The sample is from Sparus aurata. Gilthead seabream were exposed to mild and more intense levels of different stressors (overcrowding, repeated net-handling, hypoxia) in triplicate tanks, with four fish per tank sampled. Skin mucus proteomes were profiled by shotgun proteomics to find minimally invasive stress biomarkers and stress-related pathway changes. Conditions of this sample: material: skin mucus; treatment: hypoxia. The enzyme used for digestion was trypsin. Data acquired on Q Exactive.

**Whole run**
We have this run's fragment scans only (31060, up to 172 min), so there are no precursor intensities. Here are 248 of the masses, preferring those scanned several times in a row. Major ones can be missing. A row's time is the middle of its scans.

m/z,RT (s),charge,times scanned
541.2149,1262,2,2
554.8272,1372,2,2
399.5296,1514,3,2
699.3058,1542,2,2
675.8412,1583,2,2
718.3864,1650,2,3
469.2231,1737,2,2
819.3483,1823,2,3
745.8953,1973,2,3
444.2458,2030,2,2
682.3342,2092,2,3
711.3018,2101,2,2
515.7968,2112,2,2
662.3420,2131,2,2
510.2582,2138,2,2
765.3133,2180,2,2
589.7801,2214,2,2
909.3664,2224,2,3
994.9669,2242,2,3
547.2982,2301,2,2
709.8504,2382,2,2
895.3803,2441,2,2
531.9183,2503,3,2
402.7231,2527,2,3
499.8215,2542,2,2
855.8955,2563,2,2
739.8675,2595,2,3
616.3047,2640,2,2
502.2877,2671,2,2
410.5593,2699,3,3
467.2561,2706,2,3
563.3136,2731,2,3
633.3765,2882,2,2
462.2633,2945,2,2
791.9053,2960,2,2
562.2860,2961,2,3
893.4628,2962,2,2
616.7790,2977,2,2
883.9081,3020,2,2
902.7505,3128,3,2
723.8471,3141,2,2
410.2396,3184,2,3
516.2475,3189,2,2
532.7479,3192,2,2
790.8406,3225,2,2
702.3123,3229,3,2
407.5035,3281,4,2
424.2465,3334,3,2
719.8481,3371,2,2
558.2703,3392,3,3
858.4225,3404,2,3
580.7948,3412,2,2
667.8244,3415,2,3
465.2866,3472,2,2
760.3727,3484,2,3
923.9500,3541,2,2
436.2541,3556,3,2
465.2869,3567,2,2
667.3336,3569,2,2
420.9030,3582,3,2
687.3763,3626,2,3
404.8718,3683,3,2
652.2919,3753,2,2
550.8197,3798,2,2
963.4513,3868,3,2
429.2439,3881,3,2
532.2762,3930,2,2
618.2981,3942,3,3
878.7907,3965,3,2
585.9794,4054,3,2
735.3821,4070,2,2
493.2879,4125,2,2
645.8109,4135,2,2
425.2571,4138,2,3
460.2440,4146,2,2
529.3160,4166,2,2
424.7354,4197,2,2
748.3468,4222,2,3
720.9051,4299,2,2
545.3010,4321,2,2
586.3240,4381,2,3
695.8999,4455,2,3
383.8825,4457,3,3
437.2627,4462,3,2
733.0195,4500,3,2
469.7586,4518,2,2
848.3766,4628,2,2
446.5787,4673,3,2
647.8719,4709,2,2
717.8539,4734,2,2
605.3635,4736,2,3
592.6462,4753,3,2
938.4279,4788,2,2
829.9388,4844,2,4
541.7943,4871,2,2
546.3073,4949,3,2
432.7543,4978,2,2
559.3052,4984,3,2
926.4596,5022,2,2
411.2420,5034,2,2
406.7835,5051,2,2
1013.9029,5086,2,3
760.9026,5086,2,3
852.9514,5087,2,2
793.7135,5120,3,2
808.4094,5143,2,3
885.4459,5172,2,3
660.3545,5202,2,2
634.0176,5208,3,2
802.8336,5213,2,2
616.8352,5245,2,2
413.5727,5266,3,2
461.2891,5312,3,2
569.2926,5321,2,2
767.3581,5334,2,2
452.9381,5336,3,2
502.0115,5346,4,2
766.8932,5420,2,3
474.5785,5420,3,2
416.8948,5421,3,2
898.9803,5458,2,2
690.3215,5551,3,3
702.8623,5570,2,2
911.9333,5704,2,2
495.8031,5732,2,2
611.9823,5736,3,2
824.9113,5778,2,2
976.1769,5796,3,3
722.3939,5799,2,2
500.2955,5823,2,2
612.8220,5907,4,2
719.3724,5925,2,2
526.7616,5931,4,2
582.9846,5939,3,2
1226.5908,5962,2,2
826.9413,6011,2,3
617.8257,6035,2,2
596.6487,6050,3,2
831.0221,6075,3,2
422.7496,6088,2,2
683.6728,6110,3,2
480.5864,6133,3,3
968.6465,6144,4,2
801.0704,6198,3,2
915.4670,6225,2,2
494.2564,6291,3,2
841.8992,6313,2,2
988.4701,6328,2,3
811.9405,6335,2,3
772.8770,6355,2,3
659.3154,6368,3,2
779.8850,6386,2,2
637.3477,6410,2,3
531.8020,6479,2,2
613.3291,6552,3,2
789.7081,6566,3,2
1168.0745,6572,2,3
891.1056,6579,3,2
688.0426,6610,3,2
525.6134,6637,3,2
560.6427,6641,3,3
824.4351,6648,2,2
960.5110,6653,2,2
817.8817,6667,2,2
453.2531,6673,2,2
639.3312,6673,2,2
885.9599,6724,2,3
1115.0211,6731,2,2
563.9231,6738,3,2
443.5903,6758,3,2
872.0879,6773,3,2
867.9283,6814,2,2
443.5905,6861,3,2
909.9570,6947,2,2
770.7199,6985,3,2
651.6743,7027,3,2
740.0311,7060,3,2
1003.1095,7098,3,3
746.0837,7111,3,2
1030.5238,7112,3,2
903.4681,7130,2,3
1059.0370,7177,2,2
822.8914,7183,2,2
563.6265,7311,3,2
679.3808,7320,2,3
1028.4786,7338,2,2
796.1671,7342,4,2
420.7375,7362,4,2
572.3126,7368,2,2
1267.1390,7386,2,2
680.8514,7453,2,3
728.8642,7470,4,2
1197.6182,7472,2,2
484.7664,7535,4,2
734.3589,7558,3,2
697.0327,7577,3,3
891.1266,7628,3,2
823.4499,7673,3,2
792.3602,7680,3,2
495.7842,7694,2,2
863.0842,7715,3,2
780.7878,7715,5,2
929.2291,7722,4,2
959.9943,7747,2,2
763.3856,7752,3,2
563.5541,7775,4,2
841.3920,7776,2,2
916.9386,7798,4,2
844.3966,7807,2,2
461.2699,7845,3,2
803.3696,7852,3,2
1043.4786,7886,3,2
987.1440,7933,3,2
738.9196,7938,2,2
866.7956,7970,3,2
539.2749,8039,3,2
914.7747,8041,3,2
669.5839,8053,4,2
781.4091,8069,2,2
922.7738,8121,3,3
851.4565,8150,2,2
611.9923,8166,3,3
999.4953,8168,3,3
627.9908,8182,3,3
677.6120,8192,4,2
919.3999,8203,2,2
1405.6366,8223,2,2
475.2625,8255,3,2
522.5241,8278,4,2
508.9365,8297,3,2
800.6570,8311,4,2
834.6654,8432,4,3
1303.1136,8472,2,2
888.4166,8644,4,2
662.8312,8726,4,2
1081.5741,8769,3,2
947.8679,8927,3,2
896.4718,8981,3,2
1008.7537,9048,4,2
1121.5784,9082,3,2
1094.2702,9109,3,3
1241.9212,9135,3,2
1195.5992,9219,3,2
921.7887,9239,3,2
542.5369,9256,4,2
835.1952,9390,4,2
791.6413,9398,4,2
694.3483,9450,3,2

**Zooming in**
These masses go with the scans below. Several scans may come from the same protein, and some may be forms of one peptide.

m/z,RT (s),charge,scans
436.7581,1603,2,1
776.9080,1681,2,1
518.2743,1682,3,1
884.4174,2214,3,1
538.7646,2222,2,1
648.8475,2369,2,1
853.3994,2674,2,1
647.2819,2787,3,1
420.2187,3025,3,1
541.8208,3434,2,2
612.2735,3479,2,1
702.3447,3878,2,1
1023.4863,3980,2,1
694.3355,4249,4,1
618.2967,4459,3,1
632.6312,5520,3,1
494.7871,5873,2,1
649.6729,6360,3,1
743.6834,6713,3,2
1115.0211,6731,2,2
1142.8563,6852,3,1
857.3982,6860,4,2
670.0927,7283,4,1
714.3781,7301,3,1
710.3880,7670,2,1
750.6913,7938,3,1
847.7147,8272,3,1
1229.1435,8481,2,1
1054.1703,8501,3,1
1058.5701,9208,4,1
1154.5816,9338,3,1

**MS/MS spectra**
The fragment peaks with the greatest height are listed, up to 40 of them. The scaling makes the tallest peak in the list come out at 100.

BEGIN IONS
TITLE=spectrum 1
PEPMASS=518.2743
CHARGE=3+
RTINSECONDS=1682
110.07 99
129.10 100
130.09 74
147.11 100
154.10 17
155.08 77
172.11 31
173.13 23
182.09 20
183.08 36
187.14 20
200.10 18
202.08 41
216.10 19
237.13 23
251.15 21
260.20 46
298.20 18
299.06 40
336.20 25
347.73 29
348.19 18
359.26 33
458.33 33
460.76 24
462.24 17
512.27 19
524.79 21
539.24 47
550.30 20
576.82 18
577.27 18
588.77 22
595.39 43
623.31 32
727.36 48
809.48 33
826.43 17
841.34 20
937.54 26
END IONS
Fragment matches: y1 +K (147.11); y2 +L (260.20); y3 +V (359.26); y4 +V (458.33); y5 +H (595.39); y5++ (298.20); y6++ +V (347.73); y7 +D (809.48); y8 +Q (937.54); y10++ +SQ (576.82); b2 +QA (200.10); y1-H2O (129.10); y1-NH3 (130.09); y8-NH3++ (460.76); y9-NH3++ (524.79); b2-H2O (182.09); b2-NH3 (183.08); b8-H2O (841.34); b10-H2O++ (539.24); b11-H2O++ (588.77); a2 (172.11); precursor-H2O+++ (512.27); internal SN (202.08); internal SQ (216.10); internal VH (237.13); internal VHV (336.20); H immonium (110.07)
Top hit: QASNSQQDVHVVLK
How sure: 0.99
Alternative assignments: -
Protein: NSFL1 cofactor p47 (NSFL1C, A0A671WXW5)

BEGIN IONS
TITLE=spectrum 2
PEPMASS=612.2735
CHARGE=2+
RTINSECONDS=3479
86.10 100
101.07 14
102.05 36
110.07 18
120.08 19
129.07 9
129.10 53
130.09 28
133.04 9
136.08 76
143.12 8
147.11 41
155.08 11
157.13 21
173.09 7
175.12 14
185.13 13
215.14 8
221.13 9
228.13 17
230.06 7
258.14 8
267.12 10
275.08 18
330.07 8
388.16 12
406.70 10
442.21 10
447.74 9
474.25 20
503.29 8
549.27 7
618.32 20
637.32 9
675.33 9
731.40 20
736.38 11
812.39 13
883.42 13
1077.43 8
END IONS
Fragment matches: y1 +K (147.11); y4 +RAE (503.29); y5 +D (618.32); y6 +L (731.40); y7++ +Y (447.74); b3 +C[+39.9949]GE (330.07); b9 (1077.43); y1-H2O (129.10); y1-NH3 (130.09); y2-H2O (258.14); L/I immonium (86.10); E immonium (102.05); Y immonium (136.08)
Top hit: C[+39.9949]GEYLDRAEK
How sure: 0.70
Alternative assignments: something unlisted (0.30)
Protein: vesicle-fusing ATPase (VPS4B, A0A671YY05), if the peptide is right

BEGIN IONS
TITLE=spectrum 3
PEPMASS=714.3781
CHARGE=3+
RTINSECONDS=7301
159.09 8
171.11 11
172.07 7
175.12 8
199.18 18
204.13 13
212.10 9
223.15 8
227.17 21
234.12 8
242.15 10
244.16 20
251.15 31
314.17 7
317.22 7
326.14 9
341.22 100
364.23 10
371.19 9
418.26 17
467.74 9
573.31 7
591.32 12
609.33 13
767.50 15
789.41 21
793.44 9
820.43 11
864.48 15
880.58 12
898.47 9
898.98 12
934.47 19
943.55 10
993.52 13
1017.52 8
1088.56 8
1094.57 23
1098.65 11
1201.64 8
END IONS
Fragment matches: y2 +GK (204.13); y3 +L (317.22); y4 +T (418.26); y7 +DFI (793.44); y8 +A (864.48); y9 +E (993.52); y10 +T (1094.57); b2 +LH (251.15); b3 +L (364.23); b6 +GST (609.33); b8 +PN (820.43); b9 +N (934.47); b9++ (467.74); b6-H2O (591.32); a2 (223.15); internal PNN (326.14)
Top hit: LHLGSTPNNLTEADFITLGK
How sure: 0.99
Alternative assignments: -
Protein: a variant or close relative of vesicle-fusing ATPase (VPS4B, A0A671YY05)

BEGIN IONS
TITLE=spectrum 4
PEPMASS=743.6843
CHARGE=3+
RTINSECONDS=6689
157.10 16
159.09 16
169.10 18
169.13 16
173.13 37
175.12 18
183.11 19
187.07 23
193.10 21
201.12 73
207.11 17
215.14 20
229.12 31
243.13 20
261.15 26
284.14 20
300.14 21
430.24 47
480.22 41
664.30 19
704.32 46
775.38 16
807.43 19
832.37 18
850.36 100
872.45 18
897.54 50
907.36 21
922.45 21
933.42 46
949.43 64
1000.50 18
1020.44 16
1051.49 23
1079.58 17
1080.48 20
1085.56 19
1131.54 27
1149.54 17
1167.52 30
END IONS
Fragment matches: y3 +PWK (430.24); y6 +GGC[+57.0215] (704.32); y7 +Q (832.37); y8 +T (933.42); y9 +F (1080.48); y10 +S (1167.52); b4 (480.22); b6 +PS (664.30); b8 +GE (850.36); b9 +V (949.43); b11 +LS (1149.54); y3-NH3++ (207.11); b11-H2O (1131.54); internal LS-CO (173.13); internal LS-H2O (183.11); internal GE (187.07); internal LS (201.12); internal EV (229.12); internal PW (284.14); W immonium (159.09)
Top hit: HQVDPSGEVLSFTQGGC[+57.0215]PWK
How sure: 0.99
Alternative assignments: -
Protein: Myg1 exonuclease (MYG1, A0A671Y9K1)

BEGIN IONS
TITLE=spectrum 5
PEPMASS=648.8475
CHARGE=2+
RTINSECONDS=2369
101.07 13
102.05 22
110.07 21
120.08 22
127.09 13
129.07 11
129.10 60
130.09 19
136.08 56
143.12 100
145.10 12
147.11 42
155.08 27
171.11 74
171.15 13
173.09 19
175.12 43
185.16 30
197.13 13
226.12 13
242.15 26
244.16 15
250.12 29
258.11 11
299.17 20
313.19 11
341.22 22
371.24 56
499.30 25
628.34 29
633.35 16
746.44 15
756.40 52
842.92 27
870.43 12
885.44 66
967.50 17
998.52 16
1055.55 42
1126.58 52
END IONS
Fragment matches: y1 +K (147.11); y6 (633.35); y7 +I (746.44); b2 +AT (173.09); y1-H2O (129.10); y1-NH3 (130.09); b2-H2O (155.08); b3-H2O (226.12); a2 (145.10); Q immonium (101.07); Y immonium (136.08)
Top hit: ATAGSYIASQTVK
How sure: 0.90
Alternative assignments: -
Protein: Proteasome subunit beta (PSMB5, A0A671X116)

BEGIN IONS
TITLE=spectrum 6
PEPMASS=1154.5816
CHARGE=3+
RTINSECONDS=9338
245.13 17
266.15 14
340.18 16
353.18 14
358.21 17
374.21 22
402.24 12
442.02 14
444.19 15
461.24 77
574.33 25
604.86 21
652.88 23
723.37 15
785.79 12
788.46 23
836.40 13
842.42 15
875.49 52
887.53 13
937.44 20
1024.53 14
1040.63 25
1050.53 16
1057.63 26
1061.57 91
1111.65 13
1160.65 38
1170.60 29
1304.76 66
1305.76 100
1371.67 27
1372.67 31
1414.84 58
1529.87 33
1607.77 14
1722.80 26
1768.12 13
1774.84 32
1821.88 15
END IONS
Fragment matches: y3 +AQR (374.21); y4 +S (461.24); y5 +I (574.33); y7 +TL (788.46); y8 +S (875.49); y9 +W (1061.57); y10 +V (1160.65); y14 (1607.77); y15 +D (1722.80); y16 +V (1821.88); y18++ +IL (1024.53); b8 (842.42); b11 +SLQ (1170.60); b7-H2O (723.37); internal PF (245.13); internal PIE (340.18); internal PFI (358.21)
Top hit: NSPIESLTSLQPFILVDDSNMVWSTLISAQR
How sure: 0.90
Alternative assignments: -
Protein: Sugar phosphate phosphatase (ARMT1, A0A671VN35)

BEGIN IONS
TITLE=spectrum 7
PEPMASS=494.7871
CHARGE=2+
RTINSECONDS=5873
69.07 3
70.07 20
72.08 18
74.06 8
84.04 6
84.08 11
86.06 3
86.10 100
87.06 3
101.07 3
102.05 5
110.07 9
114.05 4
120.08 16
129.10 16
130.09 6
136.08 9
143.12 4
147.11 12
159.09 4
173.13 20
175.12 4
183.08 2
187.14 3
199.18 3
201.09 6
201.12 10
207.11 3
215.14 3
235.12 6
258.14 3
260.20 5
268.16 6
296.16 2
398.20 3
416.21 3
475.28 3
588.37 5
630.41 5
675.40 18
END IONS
Fragment matches: y1 +K (147.11); y2 +I (260.20); y4 +NT (475.28); y5 +L (588.37); y6 +S (675.40); b1 +[+42.0106]-A (114.05); b2 +S (201.09); y1-H2O (129.10); y1-NH3 (130.09); b2-H2O (183.08); b3-H2O (296.16); a1 (86.06); internal SL-CO (173.13); internal TI-CO (187.14); internal SL (201.12); internal TI (215.14); internal SLNT (416.21); T immonium (74.06); K-NH3 immonium (84.08); L/I immonium (86.10); N immonium (87.06)
Top hit: [+42.0106]-ASLSLNTIK
How sure: 0.99
Alternative assignments: -
Protein: Acyl-coenzyme A thioesterase 13 (ACOT13, A0A671U2R4)

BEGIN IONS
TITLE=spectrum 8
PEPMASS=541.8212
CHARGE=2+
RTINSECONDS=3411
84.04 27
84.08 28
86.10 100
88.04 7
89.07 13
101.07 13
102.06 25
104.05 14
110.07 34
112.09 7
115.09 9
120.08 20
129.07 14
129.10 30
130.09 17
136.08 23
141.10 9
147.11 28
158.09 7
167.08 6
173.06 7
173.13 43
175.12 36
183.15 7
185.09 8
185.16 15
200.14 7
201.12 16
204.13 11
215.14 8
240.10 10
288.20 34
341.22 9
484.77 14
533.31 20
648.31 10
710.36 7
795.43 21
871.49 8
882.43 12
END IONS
Fragment matches: y1 +R (175.12); y2 +L (288.20); b7 (795.43); y1-NH3 (158.09); precursor-NH3++ (533.31); E-H2O immonium (84.04); L/I immonium (86.10); E immonium (102.06); R-NH3 immonium (112.09)
Top hit: RGEIPLELR
How sure: 0.90
Alternative assignments: -
Protein: NSFL1 cofactor p47 (NSFL1C, A0A671WXW5)

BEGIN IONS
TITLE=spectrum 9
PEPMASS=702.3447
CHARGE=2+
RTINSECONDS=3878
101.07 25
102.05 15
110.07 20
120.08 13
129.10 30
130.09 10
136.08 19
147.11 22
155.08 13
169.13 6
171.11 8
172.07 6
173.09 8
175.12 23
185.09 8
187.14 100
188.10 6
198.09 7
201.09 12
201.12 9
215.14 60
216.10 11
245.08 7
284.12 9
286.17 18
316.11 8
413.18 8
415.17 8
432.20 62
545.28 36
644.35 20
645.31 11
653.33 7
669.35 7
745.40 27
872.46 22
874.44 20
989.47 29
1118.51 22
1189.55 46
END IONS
Fragment matches: y1 +R (175.12); y3 +PC[+57.0215] (432.20); y4 +L (545.28); y5 +V (644.35); y6 +T (745.40); y7 +E (874.44); y8 +D (989.47); y9 +E (1118.51); y10 +A (1189.55); b2 +TL (215.14); b3 +A (286.17); y3-NH3 (415.17); a2 (187.14); internal AE-CO (173.09); internal AE (201.09); internal TV (201.12); internal ED (245.08); internal AED (316.11); E immonium (102.05)
Top hit: TLAEDETVLPC[+57.0215]R
How sure: 0.99
Alternative assignments: -
Protein: Ig-like domain-containing protein (nectin4a, A0A671U6F7)

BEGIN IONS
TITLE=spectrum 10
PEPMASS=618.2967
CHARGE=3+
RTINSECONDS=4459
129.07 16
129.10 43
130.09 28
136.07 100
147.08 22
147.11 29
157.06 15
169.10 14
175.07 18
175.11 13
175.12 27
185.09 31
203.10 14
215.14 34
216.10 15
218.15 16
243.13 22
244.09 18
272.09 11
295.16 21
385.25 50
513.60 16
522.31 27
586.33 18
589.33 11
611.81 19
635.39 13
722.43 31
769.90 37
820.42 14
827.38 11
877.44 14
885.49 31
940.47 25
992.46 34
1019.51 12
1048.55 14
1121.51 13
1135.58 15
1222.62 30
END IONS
Fragment matches: y1 +R (175.12); y3 +PL (385.25); y4 +H (522.31); y5 +L (635.39); y6 +S (722.43); y7 +Y (885.49); y8 +Y (1048.55); y9 +S (1135.58); y10 +S (1222.62); y10++ (611.81); b2 +SS (175.07); b2-H2O (157.06); b3-H2O (272.09); a2 (147.08); internal GA (129.07); Y immonium (136.07)
Top hit: SSDNGAVSSYYSLHPLR
How sure: 0.99
Alternative assignments: -
Protein: Ig-like domain-containing protein (nectin4a, A0A671U6F7)

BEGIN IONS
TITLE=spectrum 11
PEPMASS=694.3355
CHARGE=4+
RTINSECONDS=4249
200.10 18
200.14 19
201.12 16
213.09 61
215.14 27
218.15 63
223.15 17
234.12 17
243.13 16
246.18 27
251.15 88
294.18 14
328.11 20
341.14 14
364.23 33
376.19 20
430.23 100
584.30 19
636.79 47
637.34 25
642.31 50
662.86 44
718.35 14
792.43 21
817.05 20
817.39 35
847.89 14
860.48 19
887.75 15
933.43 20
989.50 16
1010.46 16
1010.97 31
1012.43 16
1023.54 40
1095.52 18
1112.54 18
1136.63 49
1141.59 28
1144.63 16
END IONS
Fragment matches: y2 +AK (218.15); y4 +PD (430.23); y6 +PD (642.31); y10 (1095.52); y16++ (933.43); y21+++ (817.05); y23+++ +PD (887.75); b17++ (1010.46); y2-H2O (200.14); y2-NH3 (201.12); b9-NH3 (989.50); internal DPD (328.11); internal PEN (341.14); internal PDDKK (584.30); y21+++ 13C (817.39); b17++ 13C (1010.97)
Top hit: IPDPDDKKPEDWDKPENIPDPDAK
How sure: 0.90
Alternative assignments: -
Protein: Calreticulin (CALR, A0A671VE88)

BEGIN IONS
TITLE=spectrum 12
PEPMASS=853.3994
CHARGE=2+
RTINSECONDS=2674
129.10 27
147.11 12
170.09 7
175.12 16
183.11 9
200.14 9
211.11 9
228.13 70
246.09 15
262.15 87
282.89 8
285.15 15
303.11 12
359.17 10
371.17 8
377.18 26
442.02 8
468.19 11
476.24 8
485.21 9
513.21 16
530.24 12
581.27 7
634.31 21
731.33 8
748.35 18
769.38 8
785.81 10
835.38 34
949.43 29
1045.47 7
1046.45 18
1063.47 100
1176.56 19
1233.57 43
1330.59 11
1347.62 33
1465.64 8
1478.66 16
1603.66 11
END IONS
Fragment matches: y1 +R (175.12); y2 +S (262.15); y3 +D (377.18); y4 +V (476.24); y6 +GT (634.31); y7 +N (748.35); y8 +S (835.38); y9 +N (949.43); y10 +N (1063.47); y11 +I (1176.56); y12 +G (1233.57); y13 +N (1347.62); y14 +M (1478.66); b2 +IN (228.13); b3 +M (359.17); b5 +NG (530.24); y7-NH3 (731.33); y10-H2O (1045.47); y10-NH3 (1046.45); y13-NH3 (1330.59); b2-NH3 (211.11); b5-NH3 (513.21); a2 (200.14); internal NM (246.09); internal NGI (285.15); internal MNG (303.11)
Top hit: INMNGINNSNGTVDSR
How sure: 0.99
Alternative assignments: -
Protein: Ubiquitin-conjugating enzyme E2 variant 2 (UBE2V2, A0A671UKY6)

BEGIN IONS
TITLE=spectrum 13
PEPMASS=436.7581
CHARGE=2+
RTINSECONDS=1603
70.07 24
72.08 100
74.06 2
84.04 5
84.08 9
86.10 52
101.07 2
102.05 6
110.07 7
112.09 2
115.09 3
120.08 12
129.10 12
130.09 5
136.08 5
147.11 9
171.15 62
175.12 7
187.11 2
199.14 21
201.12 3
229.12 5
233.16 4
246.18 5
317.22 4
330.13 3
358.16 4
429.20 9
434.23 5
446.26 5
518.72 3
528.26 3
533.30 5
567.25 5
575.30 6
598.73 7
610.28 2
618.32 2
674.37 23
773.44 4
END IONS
Fragment matches: y1 +K (147.11); y2 +V (246.18); y3 +A (317.22); y4 +E (446.26); y5 +E (575.30); y6 +V (674.37); y7 +V (773.44); b2 +VV (199.14); y1-H2O (129.10); y1-NH3 (130.09); a2 (171.15); internal VE-CO (201.12); internal VE (229.12); internal EEA (330.13); internal VEE (358.16); internal VEEA (429.20); V immonium (72.08); E-H2O immonium (84.04); K-NH3 immonium (84.08); E immonium (102.05)
Top hit: VVVEEAVK
How sure: 0.99
Alternative assignments: -
Protein: Myg1 exonuclease (MYG1, A0A671Y9K1)

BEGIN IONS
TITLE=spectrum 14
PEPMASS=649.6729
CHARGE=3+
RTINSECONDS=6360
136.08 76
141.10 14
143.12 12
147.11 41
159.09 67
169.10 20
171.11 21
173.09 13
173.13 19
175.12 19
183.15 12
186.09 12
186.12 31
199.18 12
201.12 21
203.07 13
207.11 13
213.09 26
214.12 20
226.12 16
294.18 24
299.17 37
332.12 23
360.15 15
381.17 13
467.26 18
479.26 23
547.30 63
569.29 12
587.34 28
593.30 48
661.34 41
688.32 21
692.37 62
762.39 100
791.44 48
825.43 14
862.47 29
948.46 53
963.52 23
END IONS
Fragment matches: y1 +K (147.11); y2 +F (294.18); y4 +GQ (479.26); y5 +N (593.30); y6 +V (692.37); y7 +V (791.44); y8 +A (862.47); y9 +T (963.52); b2 +IG (171.11); b3 +Q (299.17); b5 +PA (467.26); a2 (143.12); internal PA-CO (141.10); internal PA (169.10); internal AT (173.09); internal GQ (186.09); internal VN-CO (186.12); internal PD (213.09); internal VN (214.12); internal QP (226.12); internal PDF (360.15); internal PAPD (381.17)
Top hit: IGQPAPDFSATAVVNGQFK
How sure: 0.99
Alternative assignments: -
Protein: Peroxiredoxin-1 (prdx2, A0A671XQC7)
Likely interfering peptide: DSFWTNPQFR [z=2] - y1 (175.12); b2 (203.07); y4 (547.30); y5 (661.34); y6 (762.39); y7 (948.46)

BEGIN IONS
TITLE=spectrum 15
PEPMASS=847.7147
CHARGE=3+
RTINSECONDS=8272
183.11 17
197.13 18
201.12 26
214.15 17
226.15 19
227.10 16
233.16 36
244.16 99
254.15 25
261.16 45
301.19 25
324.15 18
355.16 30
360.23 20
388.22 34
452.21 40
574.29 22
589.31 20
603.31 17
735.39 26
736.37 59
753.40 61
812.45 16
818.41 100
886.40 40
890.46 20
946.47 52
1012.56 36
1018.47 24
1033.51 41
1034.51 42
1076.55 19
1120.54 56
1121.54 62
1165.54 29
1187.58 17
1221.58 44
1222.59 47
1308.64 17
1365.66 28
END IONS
Fragment matches: y9 (1018.47); y10 +F (1165.54); y12 +SL (1365.66)
Top hit: [+42.0106]-MITDTNDEDVSLFDAEEDVGKR
How sure: 0.60
Alternative assignments: something unlisted (0.40)
Protein: Golgi apparatus membrane protein TVP23 homolog (tvp23b, A0A671XIA9), if the peptide is right
Likely interfering peptide: QLLHNFPPEQLTSSGAPFWSGPK [z=3] - y2 (244.16); y3 (301.19); y4 (388.22); y5 (574.29); b6 (753.40); y7 (818.41); y9 (946.47); y10 (1033.51); b9 (1076.55); y11 (1120.54); y12 (1221.58)

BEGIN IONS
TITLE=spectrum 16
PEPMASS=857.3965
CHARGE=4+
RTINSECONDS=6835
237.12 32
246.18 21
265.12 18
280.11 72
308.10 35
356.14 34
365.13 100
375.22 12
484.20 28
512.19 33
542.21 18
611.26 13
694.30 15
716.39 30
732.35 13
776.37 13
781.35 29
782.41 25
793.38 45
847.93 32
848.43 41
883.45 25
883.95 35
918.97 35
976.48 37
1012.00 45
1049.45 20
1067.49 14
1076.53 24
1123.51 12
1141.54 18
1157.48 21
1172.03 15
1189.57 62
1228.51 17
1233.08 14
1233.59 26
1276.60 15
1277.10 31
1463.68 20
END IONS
Fragment matches: y2 +VK (246.18); y3 +E (375.22); y7 (716.39); y15++ (782.41); y16++ +M (847.93); y17++ +A (883.45); y18++ +A (918.97); y19++ +D (976.48); y20++ +A (1012.00); y21++ +E (1076.53); y23++ +PE (1189.57); y23+++ (793.38); y24++ +S (1233.08); y25++ +S (1276.60); b2 +C[+57.0215]F (308.10); b3 +G (365.13); b4 +F (512.19); b5 +V (611.26); b6-H2O (694.30); a2 (280.11); a4 (484.20); internal TY-CO (237.12); internal TY (265.12); internal PEE (356.14); internal PEEAD (542.21); y16++ 13C (848.43); y17++ 13C (883.95); y24++ 13C (1233.59); y25++ 13C (1277.10)
Top hit: C[+57.0215]FGFVTYSSPEEADAAMAARPHTVDGNAVEVK
How sure: 0.99
Alternative assignments: -
Protein: Heterogeneous nuclear ribonucleoprotein A0 (HNRNPA0, A0A671YDI5)

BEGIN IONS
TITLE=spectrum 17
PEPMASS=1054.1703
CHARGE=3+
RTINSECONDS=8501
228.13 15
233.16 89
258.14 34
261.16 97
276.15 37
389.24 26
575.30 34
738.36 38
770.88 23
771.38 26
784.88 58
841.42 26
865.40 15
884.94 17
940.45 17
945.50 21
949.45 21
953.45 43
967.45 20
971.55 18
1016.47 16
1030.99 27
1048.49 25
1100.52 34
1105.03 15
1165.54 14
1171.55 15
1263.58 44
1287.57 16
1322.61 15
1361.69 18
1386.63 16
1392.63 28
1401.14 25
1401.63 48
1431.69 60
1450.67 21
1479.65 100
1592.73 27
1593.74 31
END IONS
Fragment matches: y2 +EK (276.15); y3 +I (389.24); y5 +GE (575.30); y6 +Y (738.36); y8 +SQ (953.45); y9 +F (1100.52); y10 +Y (1263.58); y11 +E (1392.63); y12 +S (1479.65); y13 +L (1592.73); y14++ +H (865.40); y21++ (1287.57); y24++ +GGL (1401.14); y25++ +V (1450.67); y25+++ (967.45); y26+++ +F (1016.47); b2 +IF (261.16); b9 (945.50); b13 (1431.69); b14++ +H (784.88); b15++ +L (841.42); b16++ +S (884.94); b17++ +E (949.45); b18++ +Y (1030.99); b24++ (1386.63); y2-H2O (258.14); b17-H2O++ (940.45); a2 (233.16); precursor-NH3+++ (1048.49); internal GGL (228.13); y24++ 13C (1401.63); y13 13C (1593.74)
Top hit: IFVGGLKDDIEEDHLSEYFSQYGEIEK
How sure: 0.99
Alternative assignments: -
Protein: Heterogeneous nuclear ribonucleoprotein A0 (HNRNPA0, A0A671YDI5)

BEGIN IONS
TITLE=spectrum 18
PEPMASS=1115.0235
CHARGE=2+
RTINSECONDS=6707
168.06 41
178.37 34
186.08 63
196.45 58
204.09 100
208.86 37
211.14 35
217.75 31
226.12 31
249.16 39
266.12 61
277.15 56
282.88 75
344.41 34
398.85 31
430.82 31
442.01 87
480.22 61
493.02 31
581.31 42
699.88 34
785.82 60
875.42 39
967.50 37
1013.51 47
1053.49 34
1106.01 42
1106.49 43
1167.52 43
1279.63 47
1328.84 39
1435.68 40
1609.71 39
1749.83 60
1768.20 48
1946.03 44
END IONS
Fragment matches: y10 (1167.52); y16 (1749.83); y16++ (875.42); b2 +HQ (266.12); b4 +VD (480.22); precursor-H2O++ (1106.01)
Top hit: HQVDPSGEVLSFTQGGC[+57.0215]PWK
How sure: 0.60
Alternative assignments: something unlisted (0.40)
Protein: Myg1 exonuclease (MYG1, A0A671Y9K1), if the peptide is right

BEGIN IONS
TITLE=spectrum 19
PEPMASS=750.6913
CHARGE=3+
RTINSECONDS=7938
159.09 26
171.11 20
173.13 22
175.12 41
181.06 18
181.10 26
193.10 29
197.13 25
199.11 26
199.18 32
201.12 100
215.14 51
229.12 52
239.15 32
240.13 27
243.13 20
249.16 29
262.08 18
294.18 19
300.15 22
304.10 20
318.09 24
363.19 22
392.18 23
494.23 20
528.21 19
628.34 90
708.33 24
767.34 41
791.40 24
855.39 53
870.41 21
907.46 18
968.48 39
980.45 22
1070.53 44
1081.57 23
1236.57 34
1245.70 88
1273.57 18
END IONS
Fragment matches: y3 +TDK (363.19); y4 +M (494.23); y6 +C[+57.0215]L (767.34); y8 +NV (980.45); y11 +GAQ (1236.57); b2 +EI (243.13); b3 +G (300.15); b5-H2O (528.21); a2 (215.14)
Top hit: EIGMDLQNLGAQNVC[+57.0215]LMTDK
How sure: 0.90
Alternative assignments: -
Protein: Hydroxyacid-oxoacid transhydrogenase, mitochondrial (ADHFE1, A0A671TVC4)

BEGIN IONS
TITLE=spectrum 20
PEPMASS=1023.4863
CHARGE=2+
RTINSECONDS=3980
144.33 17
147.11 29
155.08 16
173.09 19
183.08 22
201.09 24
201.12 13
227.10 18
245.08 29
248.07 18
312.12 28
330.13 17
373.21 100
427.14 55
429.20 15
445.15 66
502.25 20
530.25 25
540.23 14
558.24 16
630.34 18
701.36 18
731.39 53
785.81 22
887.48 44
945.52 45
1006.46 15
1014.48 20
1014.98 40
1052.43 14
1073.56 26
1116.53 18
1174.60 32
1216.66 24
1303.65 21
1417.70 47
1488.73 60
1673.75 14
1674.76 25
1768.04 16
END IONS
Fragment matches: y1 +K (147.11); y3 +PE (373.21); y4 +E (502.25); y5 +K (630.34); y6 +T (731.39); y8 +GV (887.48); y9 +W (1073.56); y10 +T (1174.60); y11 +E (1303.65); y12 +N (1417.70); y13 +A (1488.73); b2 +EA (201.09); b3 +E (330.13); b4 +D (445.15); b5 +I (558.24); b15 (1673.75); b2-H2O (183.08); b3-H2O (312.12); b4-H2O (427.14); b5-H2O (540.23); a2 (173.09); a5 (530.25); precursor-H2O++ (1014.48); internal VT (201.12); internal EP (227.10); internal ED (245.08); internal AEDI (429.20); precursor-H2O++ 13C (1014.98); b15 13C (1674.76)
Top hit: EAEDIANETWGVTKEPEK
How sure: 0.99
Alternative assignments: -
Protein: Calreticulin (calr3b, A0A671YW03)

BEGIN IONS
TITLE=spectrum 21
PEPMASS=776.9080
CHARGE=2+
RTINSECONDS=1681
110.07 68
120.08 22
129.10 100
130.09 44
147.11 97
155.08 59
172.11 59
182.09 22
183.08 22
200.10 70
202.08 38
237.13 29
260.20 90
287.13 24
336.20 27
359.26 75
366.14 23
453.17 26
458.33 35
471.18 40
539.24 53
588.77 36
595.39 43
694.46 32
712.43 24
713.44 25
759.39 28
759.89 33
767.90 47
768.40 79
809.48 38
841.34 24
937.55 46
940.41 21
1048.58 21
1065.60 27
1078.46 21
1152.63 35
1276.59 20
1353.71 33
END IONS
The same neutral mass as scan 1, in a different charge state and at about the same time. Recurring here: that scan's b2, y1, y2, y3, y4, y5, y7 and y8.
Fragment matches: y1 +K (147.11); y2 +L (260.20); y3 +V (359.26); y4 +V (458.33); y5 +H (595.39); y6 +V (694.46); y7 +D (809.48); y8 +Q (937.55); y9 +Q (1065.60); y10 +S (1152.63); y12 +SN (1353.71); b2 +QA (200.10); b3 +S (287.13); y1-H2O (129.10); y1-NH3 (130.09); y9-NH3 (1048.58); b2-H2O (182.09); b2-NH3 (183.08); b5-NH3 (471.18); b8-H2O (841.34); b9-H2O (940.41); b10-NH3 (1078.46); b10-H2O++ (539.24); b11-H2O++ (588.77); b12-NH3 (1276.59); a2 (172.11); precursor-H2O++ (767.90); internal SN (202.08); internal VH (237.13); internal VHV (336.20); H immonium (110.07); precursor-H2O++ 13C (768.40)
Top hit: QASNSQQDVHVVLK
How sure: 0.99
Alternative assignments: -
Protein: NSFL1 cofactor p47 (NSFL1C, A0A671WXW5)

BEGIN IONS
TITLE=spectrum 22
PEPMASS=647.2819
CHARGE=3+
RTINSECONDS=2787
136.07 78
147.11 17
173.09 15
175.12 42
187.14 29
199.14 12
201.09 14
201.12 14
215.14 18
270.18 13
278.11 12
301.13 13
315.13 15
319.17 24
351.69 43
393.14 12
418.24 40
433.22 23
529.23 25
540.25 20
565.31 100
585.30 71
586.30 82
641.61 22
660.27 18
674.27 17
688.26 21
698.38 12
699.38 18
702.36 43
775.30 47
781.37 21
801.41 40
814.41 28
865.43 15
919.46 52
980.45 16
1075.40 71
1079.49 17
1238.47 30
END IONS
Fragment matches: y1 +R (175.12); y3 +GS (319.17); y4 +V (418.24); y5 +F (565.31); y6 +H (702.36); y6++ (351.69); y7 +Y (865.43); y7++ (433.22); y8 +D (980.45); b4 (529.23); b5 +M (660.27); b6 +D (775.30); b9 +GQD (1075.40); b10 +Y (1238.47); b11++ +H (688.26); precursor-NH3+++ (641.61); internal YH (301.13); Y immonium (136.07)
Top hit: RENEMDGQDYHFVGSR
How sure: 0.99
Alternative assignments: -
Protein: Discs large MAGUK scaffold protein 3 (DLG3, A0A671UMS3)

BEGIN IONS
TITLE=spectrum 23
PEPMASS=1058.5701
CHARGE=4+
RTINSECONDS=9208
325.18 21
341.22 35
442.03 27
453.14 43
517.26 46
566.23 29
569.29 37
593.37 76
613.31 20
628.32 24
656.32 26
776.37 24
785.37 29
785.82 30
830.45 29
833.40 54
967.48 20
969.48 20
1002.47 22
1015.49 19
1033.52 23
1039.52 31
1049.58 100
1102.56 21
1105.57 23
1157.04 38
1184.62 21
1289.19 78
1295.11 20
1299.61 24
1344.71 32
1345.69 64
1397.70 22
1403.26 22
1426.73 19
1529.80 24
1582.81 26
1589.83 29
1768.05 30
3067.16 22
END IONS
Fragment matches: nothing assigned
Top hit: unassigned

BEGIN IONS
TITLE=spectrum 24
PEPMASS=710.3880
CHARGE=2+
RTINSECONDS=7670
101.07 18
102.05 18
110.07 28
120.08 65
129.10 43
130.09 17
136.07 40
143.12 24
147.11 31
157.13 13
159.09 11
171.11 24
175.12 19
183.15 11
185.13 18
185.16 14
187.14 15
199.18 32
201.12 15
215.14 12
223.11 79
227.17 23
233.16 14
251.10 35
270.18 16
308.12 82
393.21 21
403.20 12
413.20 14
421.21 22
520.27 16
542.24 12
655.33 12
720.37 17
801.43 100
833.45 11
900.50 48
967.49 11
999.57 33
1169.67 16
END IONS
Fragment matches: y1 +K (147.11); y7 (801.43); y8 +V (900.50); y9 +V (999.57); y11 +GL (1169.67); b2 +SY (251.10); b3 +G (308.12); b4 +L (421.21); b5 +V (520.27); y1-H2O (129.10); y1-NH3 (130.09); b4-H2O (403.20); a2 (223.11); a4 (393.21); internal GL-CO (143.12); internal GL (171.11); internal SL (201.12); internal GLV (270.18); internal PSLD (413.20); internal PSLDE (542.24); internal PSLDEL (655.33); E immonium (102.05); Y immonium (136.07)
Top hit: SYGLVVPSLDELK
How sure: 0.99
Alternative assignments: -
Protein: DNA fragmentation factor, alpha polypeptide (DFFA, A0A671V0B4)

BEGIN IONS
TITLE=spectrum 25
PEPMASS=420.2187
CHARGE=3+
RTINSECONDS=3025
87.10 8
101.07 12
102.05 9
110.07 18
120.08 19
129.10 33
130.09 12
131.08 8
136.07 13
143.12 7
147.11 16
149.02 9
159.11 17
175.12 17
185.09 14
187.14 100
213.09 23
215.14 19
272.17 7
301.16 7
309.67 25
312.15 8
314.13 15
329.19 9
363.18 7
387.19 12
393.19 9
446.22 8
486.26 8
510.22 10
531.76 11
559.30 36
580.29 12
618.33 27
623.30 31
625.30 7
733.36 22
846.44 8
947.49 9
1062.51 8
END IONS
Fragment matches: y1 +K (147.11); y4++ +YQY (301.16); b5 (559.30); y1-H2O (129.10); y1-NH3 (130.09); Q immonium (101.07); Y immonium (136.07)
Top hit: LLANM[+15.9949]VYQYK
How sure: 0.55
Alternative assignments: something unlisted (0.45)
Protein: Proteasome subunit beta (PSMB5, A0A671X116), if the peptide is right

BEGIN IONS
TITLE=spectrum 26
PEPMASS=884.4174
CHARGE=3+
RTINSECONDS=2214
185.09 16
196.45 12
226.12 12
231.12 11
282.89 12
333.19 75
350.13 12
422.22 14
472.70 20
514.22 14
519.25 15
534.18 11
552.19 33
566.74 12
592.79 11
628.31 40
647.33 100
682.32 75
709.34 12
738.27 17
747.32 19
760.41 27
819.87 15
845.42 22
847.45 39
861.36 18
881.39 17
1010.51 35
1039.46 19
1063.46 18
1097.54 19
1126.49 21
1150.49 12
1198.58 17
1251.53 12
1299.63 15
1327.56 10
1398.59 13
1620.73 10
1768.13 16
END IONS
Fragment matches: y4 (422.22); y6 +PQ (647.33); y7 +L (760.41); y8 +S (847.45); y9 +Y (1010.51); y10 +S (1097.54); y11 +T (1198.58); y12 +T (1299.63); b7 (747.32); b8 +N (861.36); b10 +TT (1063.46); b11 +S (1150.49); b12 +T (1251.53); b9-H2O++ (472.70); b11-H2O++ (566.74); internal PQ (226.12)
Top hit: ERSESSANTTSTTTTSYSLPQTSSK
How sure: 0.99
Alternative assignments: -
Protein: Gamma-tubulin complex component (TUBGCP2, A0A671YKN2)

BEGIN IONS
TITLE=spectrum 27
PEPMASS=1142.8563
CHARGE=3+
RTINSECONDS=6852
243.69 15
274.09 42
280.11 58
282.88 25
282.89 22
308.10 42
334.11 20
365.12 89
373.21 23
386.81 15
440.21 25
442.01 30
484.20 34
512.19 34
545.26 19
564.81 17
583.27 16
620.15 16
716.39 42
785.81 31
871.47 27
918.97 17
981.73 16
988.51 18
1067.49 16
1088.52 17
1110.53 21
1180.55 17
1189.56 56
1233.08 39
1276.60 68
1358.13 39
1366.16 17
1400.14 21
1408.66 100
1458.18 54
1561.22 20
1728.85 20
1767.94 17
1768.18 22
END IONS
The same neutral mass as scan 16, in a different charge state and at about the same time. Recurring here: that scan's b2, b3, b4, y7, y18++, y23++, y24++ and y25++.
Fragment matches: y7 (716.39); y18++ (918.97); y23++ (1189.56); y24++ +S (1233.08); y25++ +S (1276.60); y26++ +Y (1358.13); y27++ +T (1408.66); y28++ +V (1458.18); b2 +C[+57.0215]F (308.10); b3 +G (365.12); b4 +F (512.19); y23-H2O++ (1180.55); y27-NH3++ (1400.14); a2 (280.11); a4 (484.20)
Top hit: C[+57.0215]FGFVTYSSPEEADAAMAARPHTVDGNAVEVK
How sure: 0.90
Alternative assignments: -
Protein: Heterogeneous nuclear ribonucleoprotein A0 (HNRNPA0, A0A671YDI5)

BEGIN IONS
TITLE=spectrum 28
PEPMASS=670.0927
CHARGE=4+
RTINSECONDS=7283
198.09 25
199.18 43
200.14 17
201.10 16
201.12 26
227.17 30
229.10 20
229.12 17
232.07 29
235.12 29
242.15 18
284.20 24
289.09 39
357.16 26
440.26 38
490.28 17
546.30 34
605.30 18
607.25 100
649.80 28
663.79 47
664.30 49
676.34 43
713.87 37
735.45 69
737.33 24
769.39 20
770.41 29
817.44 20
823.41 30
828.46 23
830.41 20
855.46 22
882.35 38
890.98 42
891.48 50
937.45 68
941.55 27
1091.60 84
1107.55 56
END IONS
Fragment matches: y6 (735.45); y9 +PMQ (1091.60); y9++ (546.30); b11++ (607.25); b12++ +L (663.79); b13++ +F (737.33); internal PMQ (357.16); b12++ 13C (664.30)
Top hit: KVEAAHC[+57.0215]AAC[+57.0215]DLFIPMQPHLIQK
How sure: 0.60
Alternative assignments: something unlisted (0.40)
Protein: A kinase (PRKA) anchor protein 8-like (akap8l, A0A671TD72), if the peptide is right

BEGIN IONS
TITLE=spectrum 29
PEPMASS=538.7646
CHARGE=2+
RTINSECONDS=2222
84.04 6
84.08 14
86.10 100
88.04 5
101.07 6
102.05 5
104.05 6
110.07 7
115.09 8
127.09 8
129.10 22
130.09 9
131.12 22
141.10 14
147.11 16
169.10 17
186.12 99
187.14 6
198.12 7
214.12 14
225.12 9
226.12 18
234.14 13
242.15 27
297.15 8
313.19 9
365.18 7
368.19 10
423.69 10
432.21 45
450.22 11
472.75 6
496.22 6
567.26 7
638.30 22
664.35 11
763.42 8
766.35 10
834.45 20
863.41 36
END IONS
Fragment matches: y1 +K (147.11); y3 +SM (365.18); y4 +M (496.22); y5 +A (567.26); y6 +A (638.30); y7 +Q (766.35); y8 +P (863.41); y8++ (432.21); b2 +NV (214.12); y1-H2O (129.10); y1-NH3 (130.09); y8-NH3++ (423.69); a2 (186.12); internal PQ-CO (198.12); internal PQ (226.12); internal PQA (297.15); internal PQAA (368.19); Q-NH3 immonium (84.04); K-NH3 immonium (84.08); Q immonium (101.07); M immonium (104.05)
Top hit: NVPQAAMSMK
How sure: 0.99
Alternative assignments: -
Protein: D-3-phosphoglycerate dehydrogenase (PHGDH, A0A671YUI3)
Likely interfering peptide: IQAVTITDSK [z=2] - y2 (234.14); b2 (242.15); b3 (313.19); y4 (450.22); y6 (664.35); y7 (763.42); y8 (834.45)

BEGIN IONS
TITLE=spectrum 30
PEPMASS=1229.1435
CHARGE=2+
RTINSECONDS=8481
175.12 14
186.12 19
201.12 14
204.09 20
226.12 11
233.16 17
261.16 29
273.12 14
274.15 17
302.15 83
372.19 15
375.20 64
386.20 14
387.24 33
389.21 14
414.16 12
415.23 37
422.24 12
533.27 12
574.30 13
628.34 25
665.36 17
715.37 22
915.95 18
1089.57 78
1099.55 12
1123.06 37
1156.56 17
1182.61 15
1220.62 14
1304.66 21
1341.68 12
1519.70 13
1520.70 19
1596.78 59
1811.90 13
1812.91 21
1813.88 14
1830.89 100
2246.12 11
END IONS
Fragment matches: y3 +QNK (389.21); y5 +YL (665.36); y9 (1182.61); y13 (1596.78); y15 +SK (1811.90); b2 +FL (261.16); b5 +SGQ (533.27); y3-NH3 (372.19); b6-H2O (628.34); b7-H2O (715.37); a2 (233.16); precursor-NH3++ (1220.62); internal SGQ (273.12); internal LSGQ (386.20); y15 13C (1812.91)
Top hit: FLSGQLSKPTTDFLQEYLQNK
How sure: 0.90
Alternative assignments: -
Protein: A kinase (PRKA) anchor protein 8-like (akap8l, A0A671TD72)

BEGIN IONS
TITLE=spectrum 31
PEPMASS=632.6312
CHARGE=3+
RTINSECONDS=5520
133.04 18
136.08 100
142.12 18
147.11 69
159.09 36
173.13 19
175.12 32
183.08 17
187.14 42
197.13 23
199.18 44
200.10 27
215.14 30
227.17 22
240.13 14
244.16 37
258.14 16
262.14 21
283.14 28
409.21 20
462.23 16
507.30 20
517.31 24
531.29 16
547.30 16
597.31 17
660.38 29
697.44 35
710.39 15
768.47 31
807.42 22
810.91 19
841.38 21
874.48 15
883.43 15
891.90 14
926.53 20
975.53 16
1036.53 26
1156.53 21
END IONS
Fragment matches: y1 +K (147.11); y2 +D (262.14); y3 +F (409.21); y10 (1156.53); y15++ (841.38); y16++ +T (891.90); b2 +IT (215.14); b2-H2O (197.13); a2 (187.14); Y immonium (136.08)
Top hit: ITASETHGPMGEYLFDK
How sure: 0.90
Alternative assignments: -
Protein: Ferritin (zgc:56095, A0A671Y778)

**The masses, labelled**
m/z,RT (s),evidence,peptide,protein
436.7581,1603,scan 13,VVVEEAVK,MYG1
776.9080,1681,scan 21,QASNSQQDVHVVLK,NSFL1C
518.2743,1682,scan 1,QASNSQQDVHVVLK,NSFL1C
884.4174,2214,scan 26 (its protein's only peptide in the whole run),ERSESSANTTSTTTTSYSLPQTSSK,TUBGCP2 (rests on one peptide)
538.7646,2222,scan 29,NVPQAAMSMK,PHGDH
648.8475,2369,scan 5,ATAGSYIASQTVK,PSMB5
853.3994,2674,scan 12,INMNGINNSNGTVDSR,UBE2V2
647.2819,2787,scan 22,RENEMDGQDYHFVGSR,DLG3
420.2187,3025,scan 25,LLANM[+15.9949]VYQYK (uncertain),"PSMB5, if the peptide is right"
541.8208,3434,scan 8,RGEIPLELR,NSFL1C
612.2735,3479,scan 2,C[+39.9949]GEYLDRAEK (uncertain),"VPS4B, if the peptide is right"
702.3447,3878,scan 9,TLAEDETVLPC[+57.0215]R,nectin4a
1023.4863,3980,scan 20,EAEDIANETWGVTKEPEK,calr3b
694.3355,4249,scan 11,IPDPDDKKPEDWDKPENIPDPDAK,CALR
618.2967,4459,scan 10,SSDNGAVSSYYSLHPLR,nectin4a
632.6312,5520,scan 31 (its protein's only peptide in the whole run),ITASETHGPMGEYLFDK,Ferritin (A0A671Y778) (rests on one peptide)
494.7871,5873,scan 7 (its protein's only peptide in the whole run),[+42.0106]-ASLSLNTIK,ACOT13 (rests on one peptide)
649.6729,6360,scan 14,IGQPAPDFSATAVVNGQFK,prdx2
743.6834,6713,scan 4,HQVDPSGEVLSFTQGGC[+57.0215]PWK,MYG1
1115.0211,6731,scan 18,HQVDPSGEVLSFTQGGC[+57.0215]PWK (uncertain),"MYG1, if the peptide is right"
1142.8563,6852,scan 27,C[+57.0215]FGFVTYSSPEEADAAMAARPHTVDGNAVEVK,HNRNPA0
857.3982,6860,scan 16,C[+57.0215]FGFVTYSSPEEADAAMAARPHTVDGNAVEVK,HNRNPA0
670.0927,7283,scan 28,KVEAAHC[+57.0215]AAC[+57.0215]DLFIPMQPHLIQK (uncertain),"akap8l, if the peptide is right"
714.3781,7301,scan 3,LHLGSTPNNLTEADFITLGK,a variant or close relative of VPS4B
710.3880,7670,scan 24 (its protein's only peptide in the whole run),SYGLVVPSLDELK,DFFA (rests on one peptide)
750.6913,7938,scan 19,EIGMDLQNLGAQNVC[+57.0215]LMTDK,ADHFE1
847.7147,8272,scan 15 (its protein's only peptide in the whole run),[+42.0106]-MITDTNDEDVSLFDAEEDVGKR (uncertain),"tvp23b, if the peptide is right (rests on one peptide)"
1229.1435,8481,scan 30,FLSGQLSKPTTDFLQEYLQNK,akap8l
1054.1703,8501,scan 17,IFVGGLKDDIEEDHLSEYFSQYGEIEK,HNRNPA0
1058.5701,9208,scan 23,unknown,-
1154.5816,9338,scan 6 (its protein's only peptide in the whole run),NSPIESLTSLQPFILVDDSNMVWSTLISAQR,ARMT1 (rests on one peptide)

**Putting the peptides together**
- Scans 1, 8 and 21: 2 peptides of NSFL1 cofactor p47 (NSFL1C, A0A671WXW5). These scans cover residues 174-187 and 217-225 of its 374 residues.
- Scans 4 and 13: 2 peptides of Myg1 exonuclease (MYG1, A0A671Y9K1). These scans cover residues 265-272 and 275-294 of its 399 residues. Scan 18 may belong here too.
- Scans 9 and 10: 2 peptides of Ig-like domain-containing protein (nectin4a, A0A671U6F7). These scans cover residues 33-44 and 184-200 of its 611 residues.
- Scans 16, 17 and 27: 2 peptides of Heterogeneous nuclear ribonucleoprotein A0 (HNRNPA0, A0A671YDI5). These scans cover residues 48-79 and 99-125 of its 194 residues.